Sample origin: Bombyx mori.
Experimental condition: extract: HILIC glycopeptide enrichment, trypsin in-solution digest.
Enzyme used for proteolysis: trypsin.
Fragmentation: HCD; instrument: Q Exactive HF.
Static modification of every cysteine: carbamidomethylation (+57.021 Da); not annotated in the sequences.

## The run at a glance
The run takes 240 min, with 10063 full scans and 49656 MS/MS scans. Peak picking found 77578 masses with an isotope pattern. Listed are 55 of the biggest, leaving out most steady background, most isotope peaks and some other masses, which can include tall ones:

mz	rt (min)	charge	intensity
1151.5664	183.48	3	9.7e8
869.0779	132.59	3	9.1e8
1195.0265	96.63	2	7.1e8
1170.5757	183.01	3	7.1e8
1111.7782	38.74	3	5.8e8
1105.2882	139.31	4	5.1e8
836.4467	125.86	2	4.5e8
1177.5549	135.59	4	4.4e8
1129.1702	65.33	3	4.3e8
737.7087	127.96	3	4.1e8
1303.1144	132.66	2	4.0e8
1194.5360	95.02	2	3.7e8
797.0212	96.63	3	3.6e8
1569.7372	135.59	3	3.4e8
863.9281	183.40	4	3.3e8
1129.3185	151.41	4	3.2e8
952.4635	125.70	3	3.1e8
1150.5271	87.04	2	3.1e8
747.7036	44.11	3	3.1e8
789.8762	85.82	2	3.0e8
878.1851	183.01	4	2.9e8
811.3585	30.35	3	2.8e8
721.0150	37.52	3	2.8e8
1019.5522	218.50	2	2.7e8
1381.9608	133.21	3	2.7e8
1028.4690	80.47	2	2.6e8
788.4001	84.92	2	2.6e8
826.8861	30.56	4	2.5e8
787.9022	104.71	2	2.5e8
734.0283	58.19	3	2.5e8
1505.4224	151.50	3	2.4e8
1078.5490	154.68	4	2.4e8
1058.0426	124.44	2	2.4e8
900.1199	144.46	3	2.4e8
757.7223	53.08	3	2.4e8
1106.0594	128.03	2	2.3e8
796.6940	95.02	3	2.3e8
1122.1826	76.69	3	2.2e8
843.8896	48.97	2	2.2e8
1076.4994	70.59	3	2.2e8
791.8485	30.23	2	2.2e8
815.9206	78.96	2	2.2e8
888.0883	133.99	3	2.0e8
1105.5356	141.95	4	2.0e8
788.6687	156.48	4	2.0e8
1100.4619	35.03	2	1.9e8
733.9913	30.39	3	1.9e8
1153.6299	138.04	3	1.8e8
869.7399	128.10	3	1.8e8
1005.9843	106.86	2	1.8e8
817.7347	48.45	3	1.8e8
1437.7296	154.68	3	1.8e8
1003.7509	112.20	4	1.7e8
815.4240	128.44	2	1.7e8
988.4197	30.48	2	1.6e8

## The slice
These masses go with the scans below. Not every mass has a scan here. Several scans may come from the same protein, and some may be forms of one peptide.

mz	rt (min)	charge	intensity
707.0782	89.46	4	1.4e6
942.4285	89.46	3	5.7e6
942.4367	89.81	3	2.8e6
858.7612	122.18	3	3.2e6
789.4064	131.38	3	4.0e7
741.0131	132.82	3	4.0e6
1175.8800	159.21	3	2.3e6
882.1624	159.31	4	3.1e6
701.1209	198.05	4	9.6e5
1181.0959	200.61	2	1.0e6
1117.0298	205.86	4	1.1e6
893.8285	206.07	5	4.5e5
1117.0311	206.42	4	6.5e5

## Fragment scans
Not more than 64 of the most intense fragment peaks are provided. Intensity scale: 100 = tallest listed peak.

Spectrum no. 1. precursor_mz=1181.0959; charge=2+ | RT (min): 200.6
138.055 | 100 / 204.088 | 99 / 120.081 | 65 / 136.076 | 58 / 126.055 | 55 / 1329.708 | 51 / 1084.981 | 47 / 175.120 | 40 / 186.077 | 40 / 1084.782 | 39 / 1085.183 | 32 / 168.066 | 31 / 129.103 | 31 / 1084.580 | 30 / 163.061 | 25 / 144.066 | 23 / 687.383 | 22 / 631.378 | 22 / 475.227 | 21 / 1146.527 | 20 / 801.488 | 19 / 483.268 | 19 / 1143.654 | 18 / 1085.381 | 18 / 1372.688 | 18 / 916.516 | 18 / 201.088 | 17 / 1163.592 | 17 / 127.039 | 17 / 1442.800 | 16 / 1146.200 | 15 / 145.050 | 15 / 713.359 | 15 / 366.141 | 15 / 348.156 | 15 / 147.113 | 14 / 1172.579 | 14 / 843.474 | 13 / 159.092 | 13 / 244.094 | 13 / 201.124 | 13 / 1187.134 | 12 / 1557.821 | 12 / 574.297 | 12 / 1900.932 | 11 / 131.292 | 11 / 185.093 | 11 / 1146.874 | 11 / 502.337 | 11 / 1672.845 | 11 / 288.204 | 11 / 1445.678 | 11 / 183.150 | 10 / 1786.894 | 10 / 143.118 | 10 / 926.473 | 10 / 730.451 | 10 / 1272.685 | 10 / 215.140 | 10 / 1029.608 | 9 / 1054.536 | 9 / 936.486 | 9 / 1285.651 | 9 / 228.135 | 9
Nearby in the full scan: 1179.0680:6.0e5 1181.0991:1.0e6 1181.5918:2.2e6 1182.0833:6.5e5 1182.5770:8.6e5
Annotation: 120.081: immonium F | 1329.708: y12 | 175.120: y1 | 631.378: y5 | 801.488: y7 | 1143.654: y10 | 916.516: y8 | 201.088: b2 | 1442.800: y13 | 348.156: b3 | 1172.579: parent-NH3^2 | 1557.821: y14 | 1900.932: y17 | 502.337: y4 | 1672.845: y15 | 288.204: y2 | 1445.678: b13 | 1786.894: y16 | 730.451: y6 | 1272.685: y11 | 1029.608: y9
Leading candidate: EAFLNNDDLGENLDAVETLIR
Estimated probability: 99%
Not ruled out: nothing close
Source protein: Karst (A0A8R2M7B4)

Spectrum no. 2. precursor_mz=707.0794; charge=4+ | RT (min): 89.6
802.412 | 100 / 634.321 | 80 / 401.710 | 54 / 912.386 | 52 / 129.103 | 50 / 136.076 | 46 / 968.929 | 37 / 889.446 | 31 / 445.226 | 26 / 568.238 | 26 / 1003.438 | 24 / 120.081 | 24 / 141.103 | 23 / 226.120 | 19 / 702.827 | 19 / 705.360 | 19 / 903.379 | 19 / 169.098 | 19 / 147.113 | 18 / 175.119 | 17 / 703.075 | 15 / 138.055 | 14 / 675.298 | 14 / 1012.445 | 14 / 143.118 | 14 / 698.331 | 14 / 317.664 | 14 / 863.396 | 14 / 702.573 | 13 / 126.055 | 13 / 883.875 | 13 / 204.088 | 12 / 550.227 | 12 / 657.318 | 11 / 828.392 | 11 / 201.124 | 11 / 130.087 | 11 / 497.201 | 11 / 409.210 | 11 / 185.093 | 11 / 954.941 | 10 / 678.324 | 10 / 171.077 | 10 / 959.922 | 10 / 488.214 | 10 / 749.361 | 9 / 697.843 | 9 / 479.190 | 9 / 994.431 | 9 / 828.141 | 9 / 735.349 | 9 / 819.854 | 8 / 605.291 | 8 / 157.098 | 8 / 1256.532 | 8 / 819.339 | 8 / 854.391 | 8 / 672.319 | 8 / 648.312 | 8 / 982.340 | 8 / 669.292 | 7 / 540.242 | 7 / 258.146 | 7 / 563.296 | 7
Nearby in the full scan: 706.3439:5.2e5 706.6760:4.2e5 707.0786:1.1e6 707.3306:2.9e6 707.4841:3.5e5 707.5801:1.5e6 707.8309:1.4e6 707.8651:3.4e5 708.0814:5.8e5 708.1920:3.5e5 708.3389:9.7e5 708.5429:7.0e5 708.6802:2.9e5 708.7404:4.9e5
Annotation: 802.412: y7 | 634.321: y5 | 401.710: y7^2 | 912.386: b16^2 | 129.103: y1-H2O | 968.929: b17^2 | 889.446: y8 | 445.226: y8^2 | 568.238: b5 | 1003.438: b18-H2O^2 | 120.081: immonium F | 141.103: int. AP-CO | 226.120: int. PQ | 702.827: parent-NH3^4 | 705.360: y6 | 903.379: b16-H2O^2 | 169.098: int. AP | 147.113: y1 | 703.075: parent-NH3^4+i | 675.298: b18^3 | 1012.445: b18^2 | 317.664: y5^2 | 863.396: b16-H3PO4^2 | 702.573: parent-H2O^4 | 883.875: b15^2 | 550.227: b5-H2O | 657.318: b12-H3PO4^2 | 201.124: int. LS | 130.087: y1-NH3 | 497.201: b4 | 409.210: y3 | 185.093: int. SP | 959.922: b17-H2O^2 | 488.214: int. PQFD | 479.190: b4-H2O | 157.098: int. SP-CO | 540.242: a5 | 258.146: int. GLS
Leading candidate: ETEHAPTQRPPS(ph)PEEGLSPAPQFDK
Estimated probability: 75%
Not ruled out: ETEHAPT(ph)QRPPSPEEGLSPAPQFDK, probability 10%
Positional isomers that this scan does not fully resolve.
Source protein: Karst (A0A8R2M7B4)

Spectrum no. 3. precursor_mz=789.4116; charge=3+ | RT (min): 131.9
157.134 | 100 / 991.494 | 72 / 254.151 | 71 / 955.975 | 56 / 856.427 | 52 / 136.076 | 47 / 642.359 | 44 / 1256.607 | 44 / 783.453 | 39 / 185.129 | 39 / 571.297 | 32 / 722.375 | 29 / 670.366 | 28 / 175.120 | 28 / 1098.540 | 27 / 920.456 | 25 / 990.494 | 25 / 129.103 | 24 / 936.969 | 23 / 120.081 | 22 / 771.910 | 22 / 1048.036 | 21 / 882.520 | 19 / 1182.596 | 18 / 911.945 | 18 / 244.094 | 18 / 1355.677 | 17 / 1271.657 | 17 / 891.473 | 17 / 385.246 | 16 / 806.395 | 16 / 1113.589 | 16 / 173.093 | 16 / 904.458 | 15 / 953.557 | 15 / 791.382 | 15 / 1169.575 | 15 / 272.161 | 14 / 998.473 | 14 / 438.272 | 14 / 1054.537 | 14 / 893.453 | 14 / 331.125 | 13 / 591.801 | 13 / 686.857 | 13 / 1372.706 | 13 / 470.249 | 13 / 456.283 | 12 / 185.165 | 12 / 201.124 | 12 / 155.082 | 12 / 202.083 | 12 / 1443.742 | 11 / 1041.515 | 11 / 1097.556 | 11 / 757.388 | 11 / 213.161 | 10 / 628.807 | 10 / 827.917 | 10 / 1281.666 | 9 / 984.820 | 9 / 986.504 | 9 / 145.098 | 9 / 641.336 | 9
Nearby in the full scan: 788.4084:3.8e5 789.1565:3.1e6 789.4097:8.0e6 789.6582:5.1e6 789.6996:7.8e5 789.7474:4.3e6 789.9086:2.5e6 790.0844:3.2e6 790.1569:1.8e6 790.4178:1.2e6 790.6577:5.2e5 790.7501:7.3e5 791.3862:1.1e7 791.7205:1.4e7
Annotation: 991.494: y20^2 | 254.151: b3-H2O | 955.975: y19^2 | 856.427: y17^2 | 642.359: y6 | 1256.607: y12 | 175.120: y1 | 1098.540: y10 | 920.456: y18^2 | 120.081: immonium F | 1048.036: y21^2 | 911.945: y18-NH3^2 | 244.094: int. GAD | 1355.677: y13 | 385.246: b4 | 173.093: b2 | 904.458: y8 | 1169.575: y11 | 272.161: b3 | 438.272: b5-H2O | 456.283: b5 | 185.165: int. VL-CO | 201.124: int. TV | 155.082: b2-H2O | 1041.515: y9 | 757.388: y7 | 213.161: int. VL | 628.807: y12^2 | 827.917: y16^2 | 145.098: a2
Leading candidate: ATVLAAQGADLVSAGHFDGPAIER
Estimated probability: 99%
Not ruled out: nothing close
Source protein: Karst (A0A8R2M7B4)
Probably mixed in: AIADGVHVQYQVSNEVATGTCAVLVTGTHR (4+, m/z 789.15): 185.129: b2 | 470.249: y4 | 571.297: y5 | 670.366: y6 | 783.453: y7 | 882.520: y8 | 891.473: b9 | 953.557: y9 | 1054.537: b10 | 1113.589: y10 | 1182.596: b11 | 1271.657: y12 | 1281.666: b12 | 1372.706: y13 | 1443.742: y14

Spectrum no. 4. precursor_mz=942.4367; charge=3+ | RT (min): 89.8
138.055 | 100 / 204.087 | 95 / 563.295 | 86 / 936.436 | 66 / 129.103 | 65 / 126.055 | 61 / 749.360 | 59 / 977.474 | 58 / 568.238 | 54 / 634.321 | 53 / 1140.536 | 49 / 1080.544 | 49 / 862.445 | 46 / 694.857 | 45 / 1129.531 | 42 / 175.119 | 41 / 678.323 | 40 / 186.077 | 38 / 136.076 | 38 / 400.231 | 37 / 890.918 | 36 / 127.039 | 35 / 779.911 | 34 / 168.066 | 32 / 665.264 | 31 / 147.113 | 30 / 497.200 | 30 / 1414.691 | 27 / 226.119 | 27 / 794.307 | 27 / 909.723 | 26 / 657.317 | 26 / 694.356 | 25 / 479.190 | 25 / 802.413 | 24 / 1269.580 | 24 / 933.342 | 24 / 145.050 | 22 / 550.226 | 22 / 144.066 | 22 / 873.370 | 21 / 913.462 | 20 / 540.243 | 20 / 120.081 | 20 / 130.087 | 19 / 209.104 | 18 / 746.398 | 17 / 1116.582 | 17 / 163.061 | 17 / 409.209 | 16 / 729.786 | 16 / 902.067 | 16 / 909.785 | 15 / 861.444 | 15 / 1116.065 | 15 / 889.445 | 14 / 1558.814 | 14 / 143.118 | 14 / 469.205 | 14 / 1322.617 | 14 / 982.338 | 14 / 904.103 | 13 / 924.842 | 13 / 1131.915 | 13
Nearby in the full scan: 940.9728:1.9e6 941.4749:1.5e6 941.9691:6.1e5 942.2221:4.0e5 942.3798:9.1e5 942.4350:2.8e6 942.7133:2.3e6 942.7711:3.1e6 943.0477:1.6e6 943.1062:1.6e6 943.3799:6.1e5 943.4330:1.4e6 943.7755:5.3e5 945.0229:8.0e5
Annotation: 936.436: parent-H2O^3 | 129.103: y1-H2O | 568.238: b5 | 634.321: y5 | 1080.544: y20-H3PO4^2 | 1129.531: y20^2 | 147.113: y1 | 497.200: b4 | 1414.691: y13 | 657.317: b12-H3PO4^2 | 479.190: b4-H2O | 802.413: y7 | 550.226: b5-H2O | 540.243: a5 | 120.081: immonium F | 130.087: y1-NH3 | 409.209: y3 | 1116.065: y21-H3PO4^2 | 889.445: y8 | 469.205: a4
Leading candidate: ETEHAPTQRPPS(ph)PEEGLSPAPQFDK
Estimated probability: 75%
Not ruled out: ETEHAPT(ph)QRPPSPEEGLSPAPQFDK, probability 5%
Positional isomers that this scan does not fully resolve.
Source protein: Karst (A0A8R2M7B4), if the peptide is right

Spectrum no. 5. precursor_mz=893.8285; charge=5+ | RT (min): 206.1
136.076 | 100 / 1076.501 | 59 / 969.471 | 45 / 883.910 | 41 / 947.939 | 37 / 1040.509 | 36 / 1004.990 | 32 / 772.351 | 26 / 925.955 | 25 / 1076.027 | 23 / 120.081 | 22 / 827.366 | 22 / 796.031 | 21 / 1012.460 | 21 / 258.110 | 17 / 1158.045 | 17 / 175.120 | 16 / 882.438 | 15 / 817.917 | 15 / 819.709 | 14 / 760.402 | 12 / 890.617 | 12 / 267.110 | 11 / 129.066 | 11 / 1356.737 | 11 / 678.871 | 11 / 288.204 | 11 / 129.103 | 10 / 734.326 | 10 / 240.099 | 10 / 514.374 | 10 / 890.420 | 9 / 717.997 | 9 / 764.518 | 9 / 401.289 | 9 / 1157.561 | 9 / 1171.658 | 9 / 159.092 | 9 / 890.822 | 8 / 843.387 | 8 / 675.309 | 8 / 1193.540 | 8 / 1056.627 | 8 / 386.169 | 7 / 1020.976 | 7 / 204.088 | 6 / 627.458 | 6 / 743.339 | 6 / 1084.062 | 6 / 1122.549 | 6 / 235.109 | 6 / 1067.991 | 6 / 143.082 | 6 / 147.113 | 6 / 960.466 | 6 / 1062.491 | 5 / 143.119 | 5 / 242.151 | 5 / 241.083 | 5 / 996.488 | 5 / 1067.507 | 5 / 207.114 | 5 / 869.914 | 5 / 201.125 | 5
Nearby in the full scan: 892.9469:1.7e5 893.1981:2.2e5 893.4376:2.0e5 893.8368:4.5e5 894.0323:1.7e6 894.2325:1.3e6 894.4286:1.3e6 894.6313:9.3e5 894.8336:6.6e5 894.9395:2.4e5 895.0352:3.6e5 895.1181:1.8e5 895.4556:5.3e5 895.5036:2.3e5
Annotation: 136.076: immonium Y | 969.471: y16^2 | 883.910: b14^2 | 947.939: b15^2 | 1040.509: y18^2 | 1004.990: y17^2 | 772.351: b18^3 | 925.955: y15^2 | 1076.027: y19^2 | 827.366: b13^2 | 796.031: b19^3 | 1012.460: b16^2 | 258.110: int. QE | 175.120: y1 | 882.438: y14^2 | 817.917: y13^2 | 819.709: b20^3 | 760.402: y12^2 | 890.617: parent-NH3^5+i | 267.110: b2 | 1356.737: y11 | 678.871: y11^2 | 288.204: y2 | 734.326: b12^2 | 240.099: int. QE-H2O | 514.374: y4 | 890.420: parent-NH3^5 | 717.997: b17^3 | 764.518: y6 | 401.289: y3 | 1157.561: y20^2 | 1171.658: y9 | 159.092: immonium W | 890.822: parent-NH3^5+2i | 843.387: b21^3 | 675.309: b16^3 | 1193.540: b19^2 | 1056.627: y8 | 386.169: int. QEQ | 627.458: y5 | 743.339: b6 | 235.109: int. YA | 143.082: int. AA | 960.466: y16-H2O^2 | 242.151: int. IQ | 1067.507: y19-NH3^2 | 207.114: int. YA-CO
Leading candidate: HEYLAESEELEHWIQEQYAAASSEDYGQDYEHLLILR
Estimated probability: 99%
Not ruled out: nothing close
Source protein: Karst (A0A8R2M7B4)

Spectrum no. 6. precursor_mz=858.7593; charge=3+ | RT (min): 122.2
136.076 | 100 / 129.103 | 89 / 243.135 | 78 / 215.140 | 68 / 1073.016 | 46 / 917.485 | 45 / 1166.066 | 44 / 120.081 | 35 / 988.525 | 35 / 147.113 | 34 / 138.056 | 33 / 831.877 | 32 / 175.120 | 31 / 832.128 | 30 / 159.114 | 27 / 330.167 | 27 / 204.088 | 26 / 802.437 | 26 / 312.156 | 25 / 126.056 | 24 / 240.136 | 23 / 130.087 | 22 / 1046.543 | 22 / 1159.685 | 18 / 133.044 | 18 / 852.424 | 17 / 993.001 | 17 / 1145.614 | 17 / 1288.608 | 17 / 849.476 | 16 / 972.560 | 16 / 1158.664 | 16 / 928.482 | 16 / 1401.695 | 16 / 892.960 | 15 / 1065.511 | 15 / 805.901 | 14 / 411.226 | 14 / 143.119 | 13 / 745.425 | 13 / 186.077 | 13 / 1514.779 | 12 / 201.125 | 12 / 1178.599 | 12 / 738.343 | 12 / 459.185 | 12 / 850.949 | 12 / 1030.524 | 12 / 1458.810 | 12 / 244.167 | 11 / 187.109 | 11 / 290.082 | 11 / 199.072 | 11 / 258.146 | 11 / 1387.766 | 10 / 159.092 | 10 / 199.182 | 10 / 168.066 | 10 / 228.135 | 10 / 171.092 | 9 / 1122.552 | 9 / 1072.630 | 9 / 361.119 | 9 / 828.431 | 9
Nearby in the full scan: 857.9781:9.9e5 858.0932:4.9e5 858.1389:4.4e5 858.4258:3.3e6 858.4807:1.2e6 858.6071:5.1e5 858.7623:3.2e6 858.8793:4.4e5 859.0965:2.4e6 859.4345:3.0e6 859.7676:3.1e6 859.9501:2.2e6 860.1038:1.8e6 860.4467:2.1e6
Annotation: 129.103: y1-H2O | 243.135: b2 | 215.140: a2 | 1073.016: y19^2 | 1166.066: y21^2 | 147.113: y1 | 330.167: b3 | 802.437: y7 | 312.156: b3-H2O | 130.087: y1-NH3 | 133.044: immonium C(cam) | 852.424: parent-H2O^3 | 993.001: y18^2 | 1288.608: y11 | 928.482: y17^2 | 1401.695: y12 | 892.960: y16^2 | 411.226: b4-H2O | 1514.779: y13 | 1030.524: y9 | 1122.552: y20^2 | 361.119: int. CEA
Leading candidate: IESVCEAGNVLLEENNPESDKVK isolated at M+1
Estimated probability: 99%
Not ruled out: nothing close
Source protein: Karst (A0A8R2M7B4)

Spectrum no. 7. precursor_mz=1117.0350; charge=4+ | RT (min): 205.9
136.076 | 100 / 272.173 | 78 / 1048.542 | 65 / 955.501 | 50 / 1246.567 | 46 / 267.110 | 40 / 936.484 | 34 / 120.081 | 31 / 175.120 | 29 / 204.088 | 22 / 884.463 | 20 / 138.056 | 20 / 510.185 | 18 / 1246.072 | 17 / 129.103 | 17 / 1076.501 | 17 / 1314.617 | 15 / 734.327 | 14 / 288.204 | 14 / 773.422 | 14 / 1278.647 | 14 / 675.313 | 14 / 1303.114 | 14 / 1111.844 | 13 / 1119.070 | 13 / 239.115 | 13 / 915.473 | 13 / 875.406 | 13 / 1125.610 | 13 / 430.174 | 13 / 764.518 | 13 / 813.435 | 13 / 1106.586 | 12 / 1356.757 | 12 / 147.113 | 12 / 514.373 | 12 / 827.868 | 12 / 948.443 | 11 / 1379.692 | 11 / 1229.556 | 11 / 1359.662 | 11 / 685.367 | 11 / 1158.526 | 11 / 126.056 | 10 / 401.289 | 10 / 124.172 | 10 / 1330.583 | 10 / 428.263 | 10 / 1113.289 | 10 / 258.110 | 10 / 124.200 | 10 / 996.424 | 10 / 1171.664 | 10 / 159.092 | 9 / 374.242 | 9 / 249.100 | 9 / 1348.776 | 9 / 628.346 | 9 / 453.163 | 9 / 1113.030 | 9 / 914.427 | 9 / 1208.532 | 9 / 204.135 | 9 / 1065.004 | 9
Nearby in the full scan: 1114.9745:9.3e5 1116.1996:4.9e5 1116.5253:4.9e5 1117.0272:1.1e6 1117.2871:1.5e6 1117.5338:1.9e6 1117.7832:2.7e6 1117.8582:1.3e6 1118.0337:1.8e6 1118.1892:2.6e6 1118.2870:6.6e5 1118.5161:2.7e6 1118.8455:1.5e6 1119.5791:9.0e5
The same neutral mass as scan 5, at another charge and at about the same time. Shared peaks include scan 5's b2, b12^2, b16^3, y1, y2, y3, y4 and y6.
Annotation: 136.076: immonium Y | 267.110: b2 | 175.120: y1 | 734.327: b12^2 | 288.204: y2 | 675.313: b16^3 | 239.115: a2 | 430.174: b3 | 764.518: y6 | 514.373: y4 | 401.289: y3 | 1330.583: b11 | 159.092: immonium W | 249.100: b2-H2O
Leading candidate: HEYLAESEELEHWIQEQYAAASSEDYGQDYEHLLILR
Estimated probability: 90%
Not ruled out: nothing close
Source protein: Karst (A0A8R2M7B4)
Probably mixed in: FGNEINPDGSYTYFYETNNGIAAQEQGVPR (3+, m/z 1117.85): 272.173: y2 | 428.263: y4 | 685.367: y6 | 884.463: y8 | 955.501: y9 | 1125.610: y11

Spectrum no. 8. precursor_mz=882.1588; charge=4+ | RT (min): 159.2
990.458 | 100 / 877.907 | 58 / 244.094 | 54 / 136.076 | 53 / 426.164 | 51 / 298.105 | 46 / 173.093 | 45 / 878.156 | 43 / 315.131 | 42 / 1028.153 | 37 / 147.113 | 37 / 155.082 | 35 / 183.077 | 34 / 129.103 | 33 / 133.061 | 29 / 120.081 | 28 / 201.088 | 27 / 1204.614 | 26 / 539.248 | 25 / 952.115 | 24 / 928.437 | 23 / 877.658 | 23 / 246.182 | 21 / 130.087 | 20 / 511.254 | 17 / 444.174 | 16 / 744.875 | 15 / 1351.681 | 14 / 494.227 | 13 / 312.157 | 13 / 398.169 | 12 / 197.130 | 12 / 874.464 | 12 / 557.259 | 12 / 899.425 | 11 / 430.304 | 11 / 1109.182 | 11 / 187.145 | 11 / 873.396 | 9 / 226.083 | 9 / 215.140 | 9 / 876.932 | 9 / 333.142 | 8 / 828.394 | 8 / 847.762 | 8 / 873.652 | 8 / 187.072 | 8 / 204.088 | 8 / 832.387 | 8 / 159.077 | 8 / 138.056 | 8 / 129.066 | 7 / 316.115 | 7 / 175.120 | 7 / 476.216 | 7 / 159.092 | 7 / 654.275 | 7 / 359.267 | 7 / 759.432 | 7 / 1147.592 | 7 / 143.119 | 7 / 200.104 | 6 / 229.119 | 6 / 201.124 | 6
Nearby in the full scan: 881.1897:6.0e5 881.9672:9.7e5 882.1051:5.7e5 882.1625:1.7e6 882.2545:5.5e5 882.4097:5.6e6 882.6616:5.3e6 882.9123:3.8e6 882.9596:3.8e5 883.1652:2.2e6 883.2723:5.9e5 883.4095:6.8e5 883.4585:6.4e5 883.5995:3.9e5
Annotation: 990.458: y28^3 | 877.907: parent-NH3^4 | 244.094: int. DQ | 136.076: immonium Y | 426.164: b4-H2O | 298.105: b3-H2O | 173.093: a2 | 878.156: parent-NH3^4+i | 315.131: int. ADQ | 1028.153: y29^3 | 147.113: y1 | 183.077: b2-H2O | 129.103: y1-H2O | 120.081: immonium F | 201.088: b2 | 1204.614: y12 | 539.248: b5-H2O | 952.115: y27^3 | 928.437: y26^3 | 877.658: parent-H2O^4 | 246.182: y2 | 130.087: y1-NH3 | 444.174: b4 | 744.875: y14^2 | 1351.681: y13 | 874.464: y8 | 557.259: b5 | 899.425: y25^3 | 430.304: y4 | 1109.182: y31^3 | 876.932: y16^2 | 187.072: int. AD | 159.077: int. AS | 129.066: int. GA | 316.115: b3 | 654.275: b6-H2O | 359.267: y3 | 759.432: y7 | 1147.592: y11 | 229.119: int. ID | 201.124: int. ID-CO
Leading candidate: EADQIDASSGAHEAYLDYTHFGSSVDEAEALVK
Estimated probability: 99%
Not ruled out: nothing close
Source protein: Karst (A0A8R2M7B4)

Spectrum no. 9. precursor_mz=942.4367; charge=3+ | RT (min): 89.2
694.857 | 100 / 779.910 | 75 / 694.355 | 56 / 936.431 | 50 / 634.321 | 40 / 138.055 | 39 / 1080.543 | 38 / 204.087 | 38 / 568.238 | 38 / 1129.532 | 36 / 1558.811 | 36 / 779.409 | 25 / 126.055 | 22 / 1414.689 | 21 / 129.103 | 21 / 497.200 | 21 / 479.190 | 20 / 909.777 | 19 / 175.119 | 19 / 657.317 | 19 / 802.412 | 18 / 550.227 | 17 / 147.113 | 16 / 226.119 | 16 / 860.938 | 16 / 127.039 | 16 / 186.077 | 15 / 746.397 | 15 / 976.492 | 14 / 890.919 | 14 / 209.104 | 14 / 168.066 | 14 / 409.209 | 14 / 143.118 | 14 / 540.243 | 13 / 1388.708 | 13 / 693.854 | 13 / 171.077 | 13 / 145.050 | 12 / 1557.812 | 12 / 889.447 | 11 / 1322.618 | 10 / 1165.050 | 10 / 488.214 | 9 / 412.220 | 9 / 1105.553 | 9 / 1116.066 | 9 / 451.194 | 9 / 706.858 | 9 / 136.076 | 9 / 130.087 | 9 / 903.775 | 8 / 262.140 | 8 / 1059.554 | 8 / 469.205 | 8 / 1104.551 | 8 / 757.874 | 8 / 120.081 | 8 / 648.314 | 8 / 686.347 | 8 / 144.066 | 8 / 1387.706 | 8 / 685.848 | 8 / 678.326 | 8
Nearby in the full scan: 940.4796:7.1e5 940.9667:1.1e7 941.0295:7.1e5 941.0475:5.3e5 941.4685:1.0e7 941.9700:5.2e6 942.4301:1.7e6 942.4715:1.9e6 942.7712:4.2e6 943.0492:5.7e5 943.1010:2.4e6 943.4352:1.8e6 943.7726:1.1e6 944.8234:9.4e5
Annotation: 936.431: parent-H2O^3 | 634.321: y5 | 1080.543: y20-H3PO4^2 | 568.238: b5 | 1129.532: y20^2 | 1414.689: y13 | 129.103: y1-H2O | 497.200: b4 | 479.190: b4-H2O | 909.777: parent-H3PO4^3 | 657.317: b12-H3PO4^2 | 802.412: y7 | 550.227: b5-H2O | 147.113: y1 | 409.209: y3 | 540.243: a5 | 889.447: y8 | 1165.050: y21^2 | 488.214: int. PQFD | 1116.066: y21-H3PO4^2 | 130.087: y1-NH3 | 262.140: y2 | 1059.554: y10 | 469.205: a4 | 120.081: immonium F
Leading candidate: ETEHAPTQRPPS(ph)PEEGLSPAPQFDK
Estimated probability: 80%
Not ruled out: nothing close
Source protein: Karst (A0A8R2M7B4), if the peptide is right

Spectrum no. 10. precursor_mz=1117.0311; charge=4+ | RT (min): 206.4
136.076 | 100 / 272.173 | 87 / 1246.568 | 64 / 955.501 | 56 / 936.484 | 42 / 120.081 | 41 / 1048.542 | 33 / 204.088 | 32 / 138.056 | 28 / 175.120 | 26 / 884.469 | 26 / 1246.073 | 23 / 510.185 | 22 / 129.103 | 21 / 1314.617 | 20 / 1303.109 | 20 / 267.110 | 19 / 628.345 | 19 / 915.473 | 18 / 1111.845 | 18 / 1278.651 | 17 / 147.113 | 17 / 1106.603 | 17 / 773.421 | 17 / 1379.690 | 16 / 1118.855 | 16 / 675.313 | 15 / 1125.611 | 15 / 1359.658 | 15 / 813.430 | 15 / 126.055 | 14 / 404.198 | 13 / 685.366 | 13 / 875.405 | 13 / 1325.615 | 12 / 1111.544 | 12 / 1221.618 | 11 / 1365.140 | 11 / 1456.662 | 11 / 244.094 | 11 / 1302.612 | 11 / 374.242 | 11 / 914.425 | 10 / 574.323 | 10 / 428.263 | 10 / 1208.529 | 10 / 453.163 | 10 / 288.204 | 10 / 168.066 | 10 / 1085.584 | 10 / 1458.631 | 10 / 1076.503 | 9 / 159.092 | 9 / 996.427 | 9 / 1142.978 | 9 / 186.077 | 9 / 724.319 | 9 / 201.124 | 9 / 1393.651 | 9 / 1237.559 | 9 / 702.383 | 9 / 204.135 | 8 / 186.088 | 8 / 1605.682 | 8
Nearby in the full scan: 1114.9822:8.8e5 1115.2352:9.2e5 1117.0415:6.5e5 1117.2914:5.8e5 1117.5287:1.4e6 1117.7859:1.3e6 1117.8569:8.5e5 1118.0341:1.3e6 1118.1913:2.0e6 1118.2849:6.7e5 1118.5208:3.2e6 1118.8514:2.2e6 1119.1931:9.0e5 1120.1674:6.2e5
Same neutral mass as scan 5, at another charge and at about the same time. Shared peaks include scan 5's b2, b16^3, y1 and y2.
Annotation: 136.076: immonium Y | 175.120: y1 | 267.110: b2 | 675.313: b16^3 | 288.204: y2 | 159.092: immonium W
Leading candidate: HEYLAESEELEHWIQEQYAAASSEDYGQDYEHLLILR
Estimated probability: 60%
Not ruled out: nothing close
Source protein: Karst (A0A8R2M7B4), if the peptide is right
Probably mixed in: FGNEINPDGSYTYFYETNNGIAAQEQGVPR (3+, m/z 1117.85): 272.173: y2 | 428.263: y4 | 685.366: y6 | 813.430: y7 | 884.469: y8 | 955.501: y9 | 1125.611: y11 | 1458.631: b13

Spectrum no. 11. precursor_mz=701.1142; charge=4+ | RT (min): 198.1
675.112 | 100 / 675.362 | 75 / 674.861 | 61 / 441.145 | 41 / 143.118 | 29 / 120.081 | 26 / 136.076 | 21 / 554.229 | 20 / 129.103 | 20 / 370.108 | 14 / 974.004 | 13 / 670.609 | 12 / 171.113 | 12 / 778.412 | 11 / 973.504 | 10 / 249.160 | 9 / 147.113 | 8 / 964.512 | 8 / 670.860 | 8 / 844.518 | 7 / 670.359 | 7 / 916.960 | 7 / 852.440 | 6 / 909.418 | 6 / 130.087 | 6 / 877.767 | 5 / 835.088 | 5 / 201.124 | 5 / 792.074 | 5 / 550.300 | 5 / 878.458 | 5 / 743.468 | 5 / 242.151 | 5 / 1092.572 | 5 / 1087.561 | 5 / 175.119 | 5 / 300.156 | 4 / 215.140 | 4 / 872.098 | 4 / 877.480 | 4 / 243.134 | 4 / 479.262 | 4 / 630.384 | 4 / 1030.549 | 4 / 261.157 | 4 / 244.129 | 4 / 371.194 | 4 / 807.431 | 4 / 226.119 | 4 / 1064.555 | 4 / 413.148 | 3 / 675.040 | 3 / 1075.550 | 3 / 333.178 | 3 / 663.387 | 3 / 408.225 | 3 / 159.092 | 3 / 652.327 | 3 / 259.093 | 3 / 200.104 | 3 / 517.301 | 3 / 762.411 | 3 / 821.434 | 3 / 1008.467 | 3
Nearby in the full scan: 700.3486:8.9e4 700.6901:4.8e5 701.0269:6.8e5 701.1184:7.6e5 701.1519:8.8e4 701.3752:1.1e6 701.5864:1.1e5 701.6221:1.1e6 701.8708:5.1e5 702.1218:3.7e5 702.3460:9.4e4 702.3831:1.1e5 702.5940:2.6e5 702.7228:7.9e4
Annotation: 143.118: a2 | 120.081: immonium F | 974.004: y15^2+i | 171.113: b2 | 973.504: y15^2 | 916.960: y14^2 | 852.440: y13^2 | 877.767: y21^3 | 1087.561: y17^2 | 175.119: y1 | 300.156: b3 | 1064.555: y8 | 159.092: immonium W | 821.434: y6
Leading candidate: GLEEAQDILEFNQHLDKFEAWIR
Estimated probability: 90%
Not ruled out: nothing close
Source protein: Karst (A0A8R2M7B4)

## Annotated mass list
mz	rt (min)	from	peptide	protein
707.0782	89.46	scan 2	ETEHAPTQRPPS(ph)PEEGLSPAPQFDK (site uncertain)	Karst (A0A8R2M7B4)
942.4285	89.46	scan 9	ETEHAPTQRPPS(ph)PEEGLSPAPQFDK (uncertain)	Karst (A0A8R2M7B4), if the peptide is right
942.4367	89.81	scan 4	ETEHAPTQRPPS(ph)PEEGLSPAPQFDK (uncertain)	Karst (A0A8R2M7B4), if the peptide is right
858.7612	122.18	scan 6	IESVCEAGNVLLEENNPESDKVK isolated at M+1	Karst (A0A8R2M7B4)
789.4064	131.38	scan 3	ATVLAAQGADLVSAGHFDGPAIER	Karst (A0A8R2M7B4)
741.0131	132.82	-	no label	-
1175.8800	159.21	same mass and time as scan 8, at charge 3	EADQIDASSGAHEAYLDYTHFGSSVDEAEALVK	Karst (A0A8R2M7B4)
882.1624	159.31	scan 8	EADQIDASSGAHEAYLDYTHFGSSVDEAEALVK	Karst (A0A8R2M7B4)
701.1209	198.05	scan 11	GLEEAQDILEFNQHLDKFEAWIR	Karst (A0A8R2M7B4)
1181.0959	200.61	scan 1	EAFLNNDDLGENLDAVETLIR	Karst (A0A8R2M7B4)
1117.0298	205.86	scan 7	HEYLAESEELEHWIQEQYAAASSEDYGQDYEHLLILR	Karst (A0A8R2M7B4)
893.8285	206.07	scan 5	HEYLAESEELEHWIQEQYAAASSEDYGQDYEHLLILR	Karst (A0A8R2M7B4)
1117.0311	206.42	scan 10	HEYLAESEELEHWIQEQYAAASSEDYGQDYEHLLILR (uncertain)	Karst (A0A8R2M7B4), if the peptide is right

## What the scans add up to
- Scans 1, 2, 3, 5, 6, 7, 8 and 11: 7 peptides of Karst (A0A8R2M7B4). These scans cover residues 1331-1363, 1590-1613, 1855-1891, 2377-2399, 2710-2730, 3271-3293 and 3646-3670 of its 4123 residues. Scans 4, 9 and 10 may belong here too.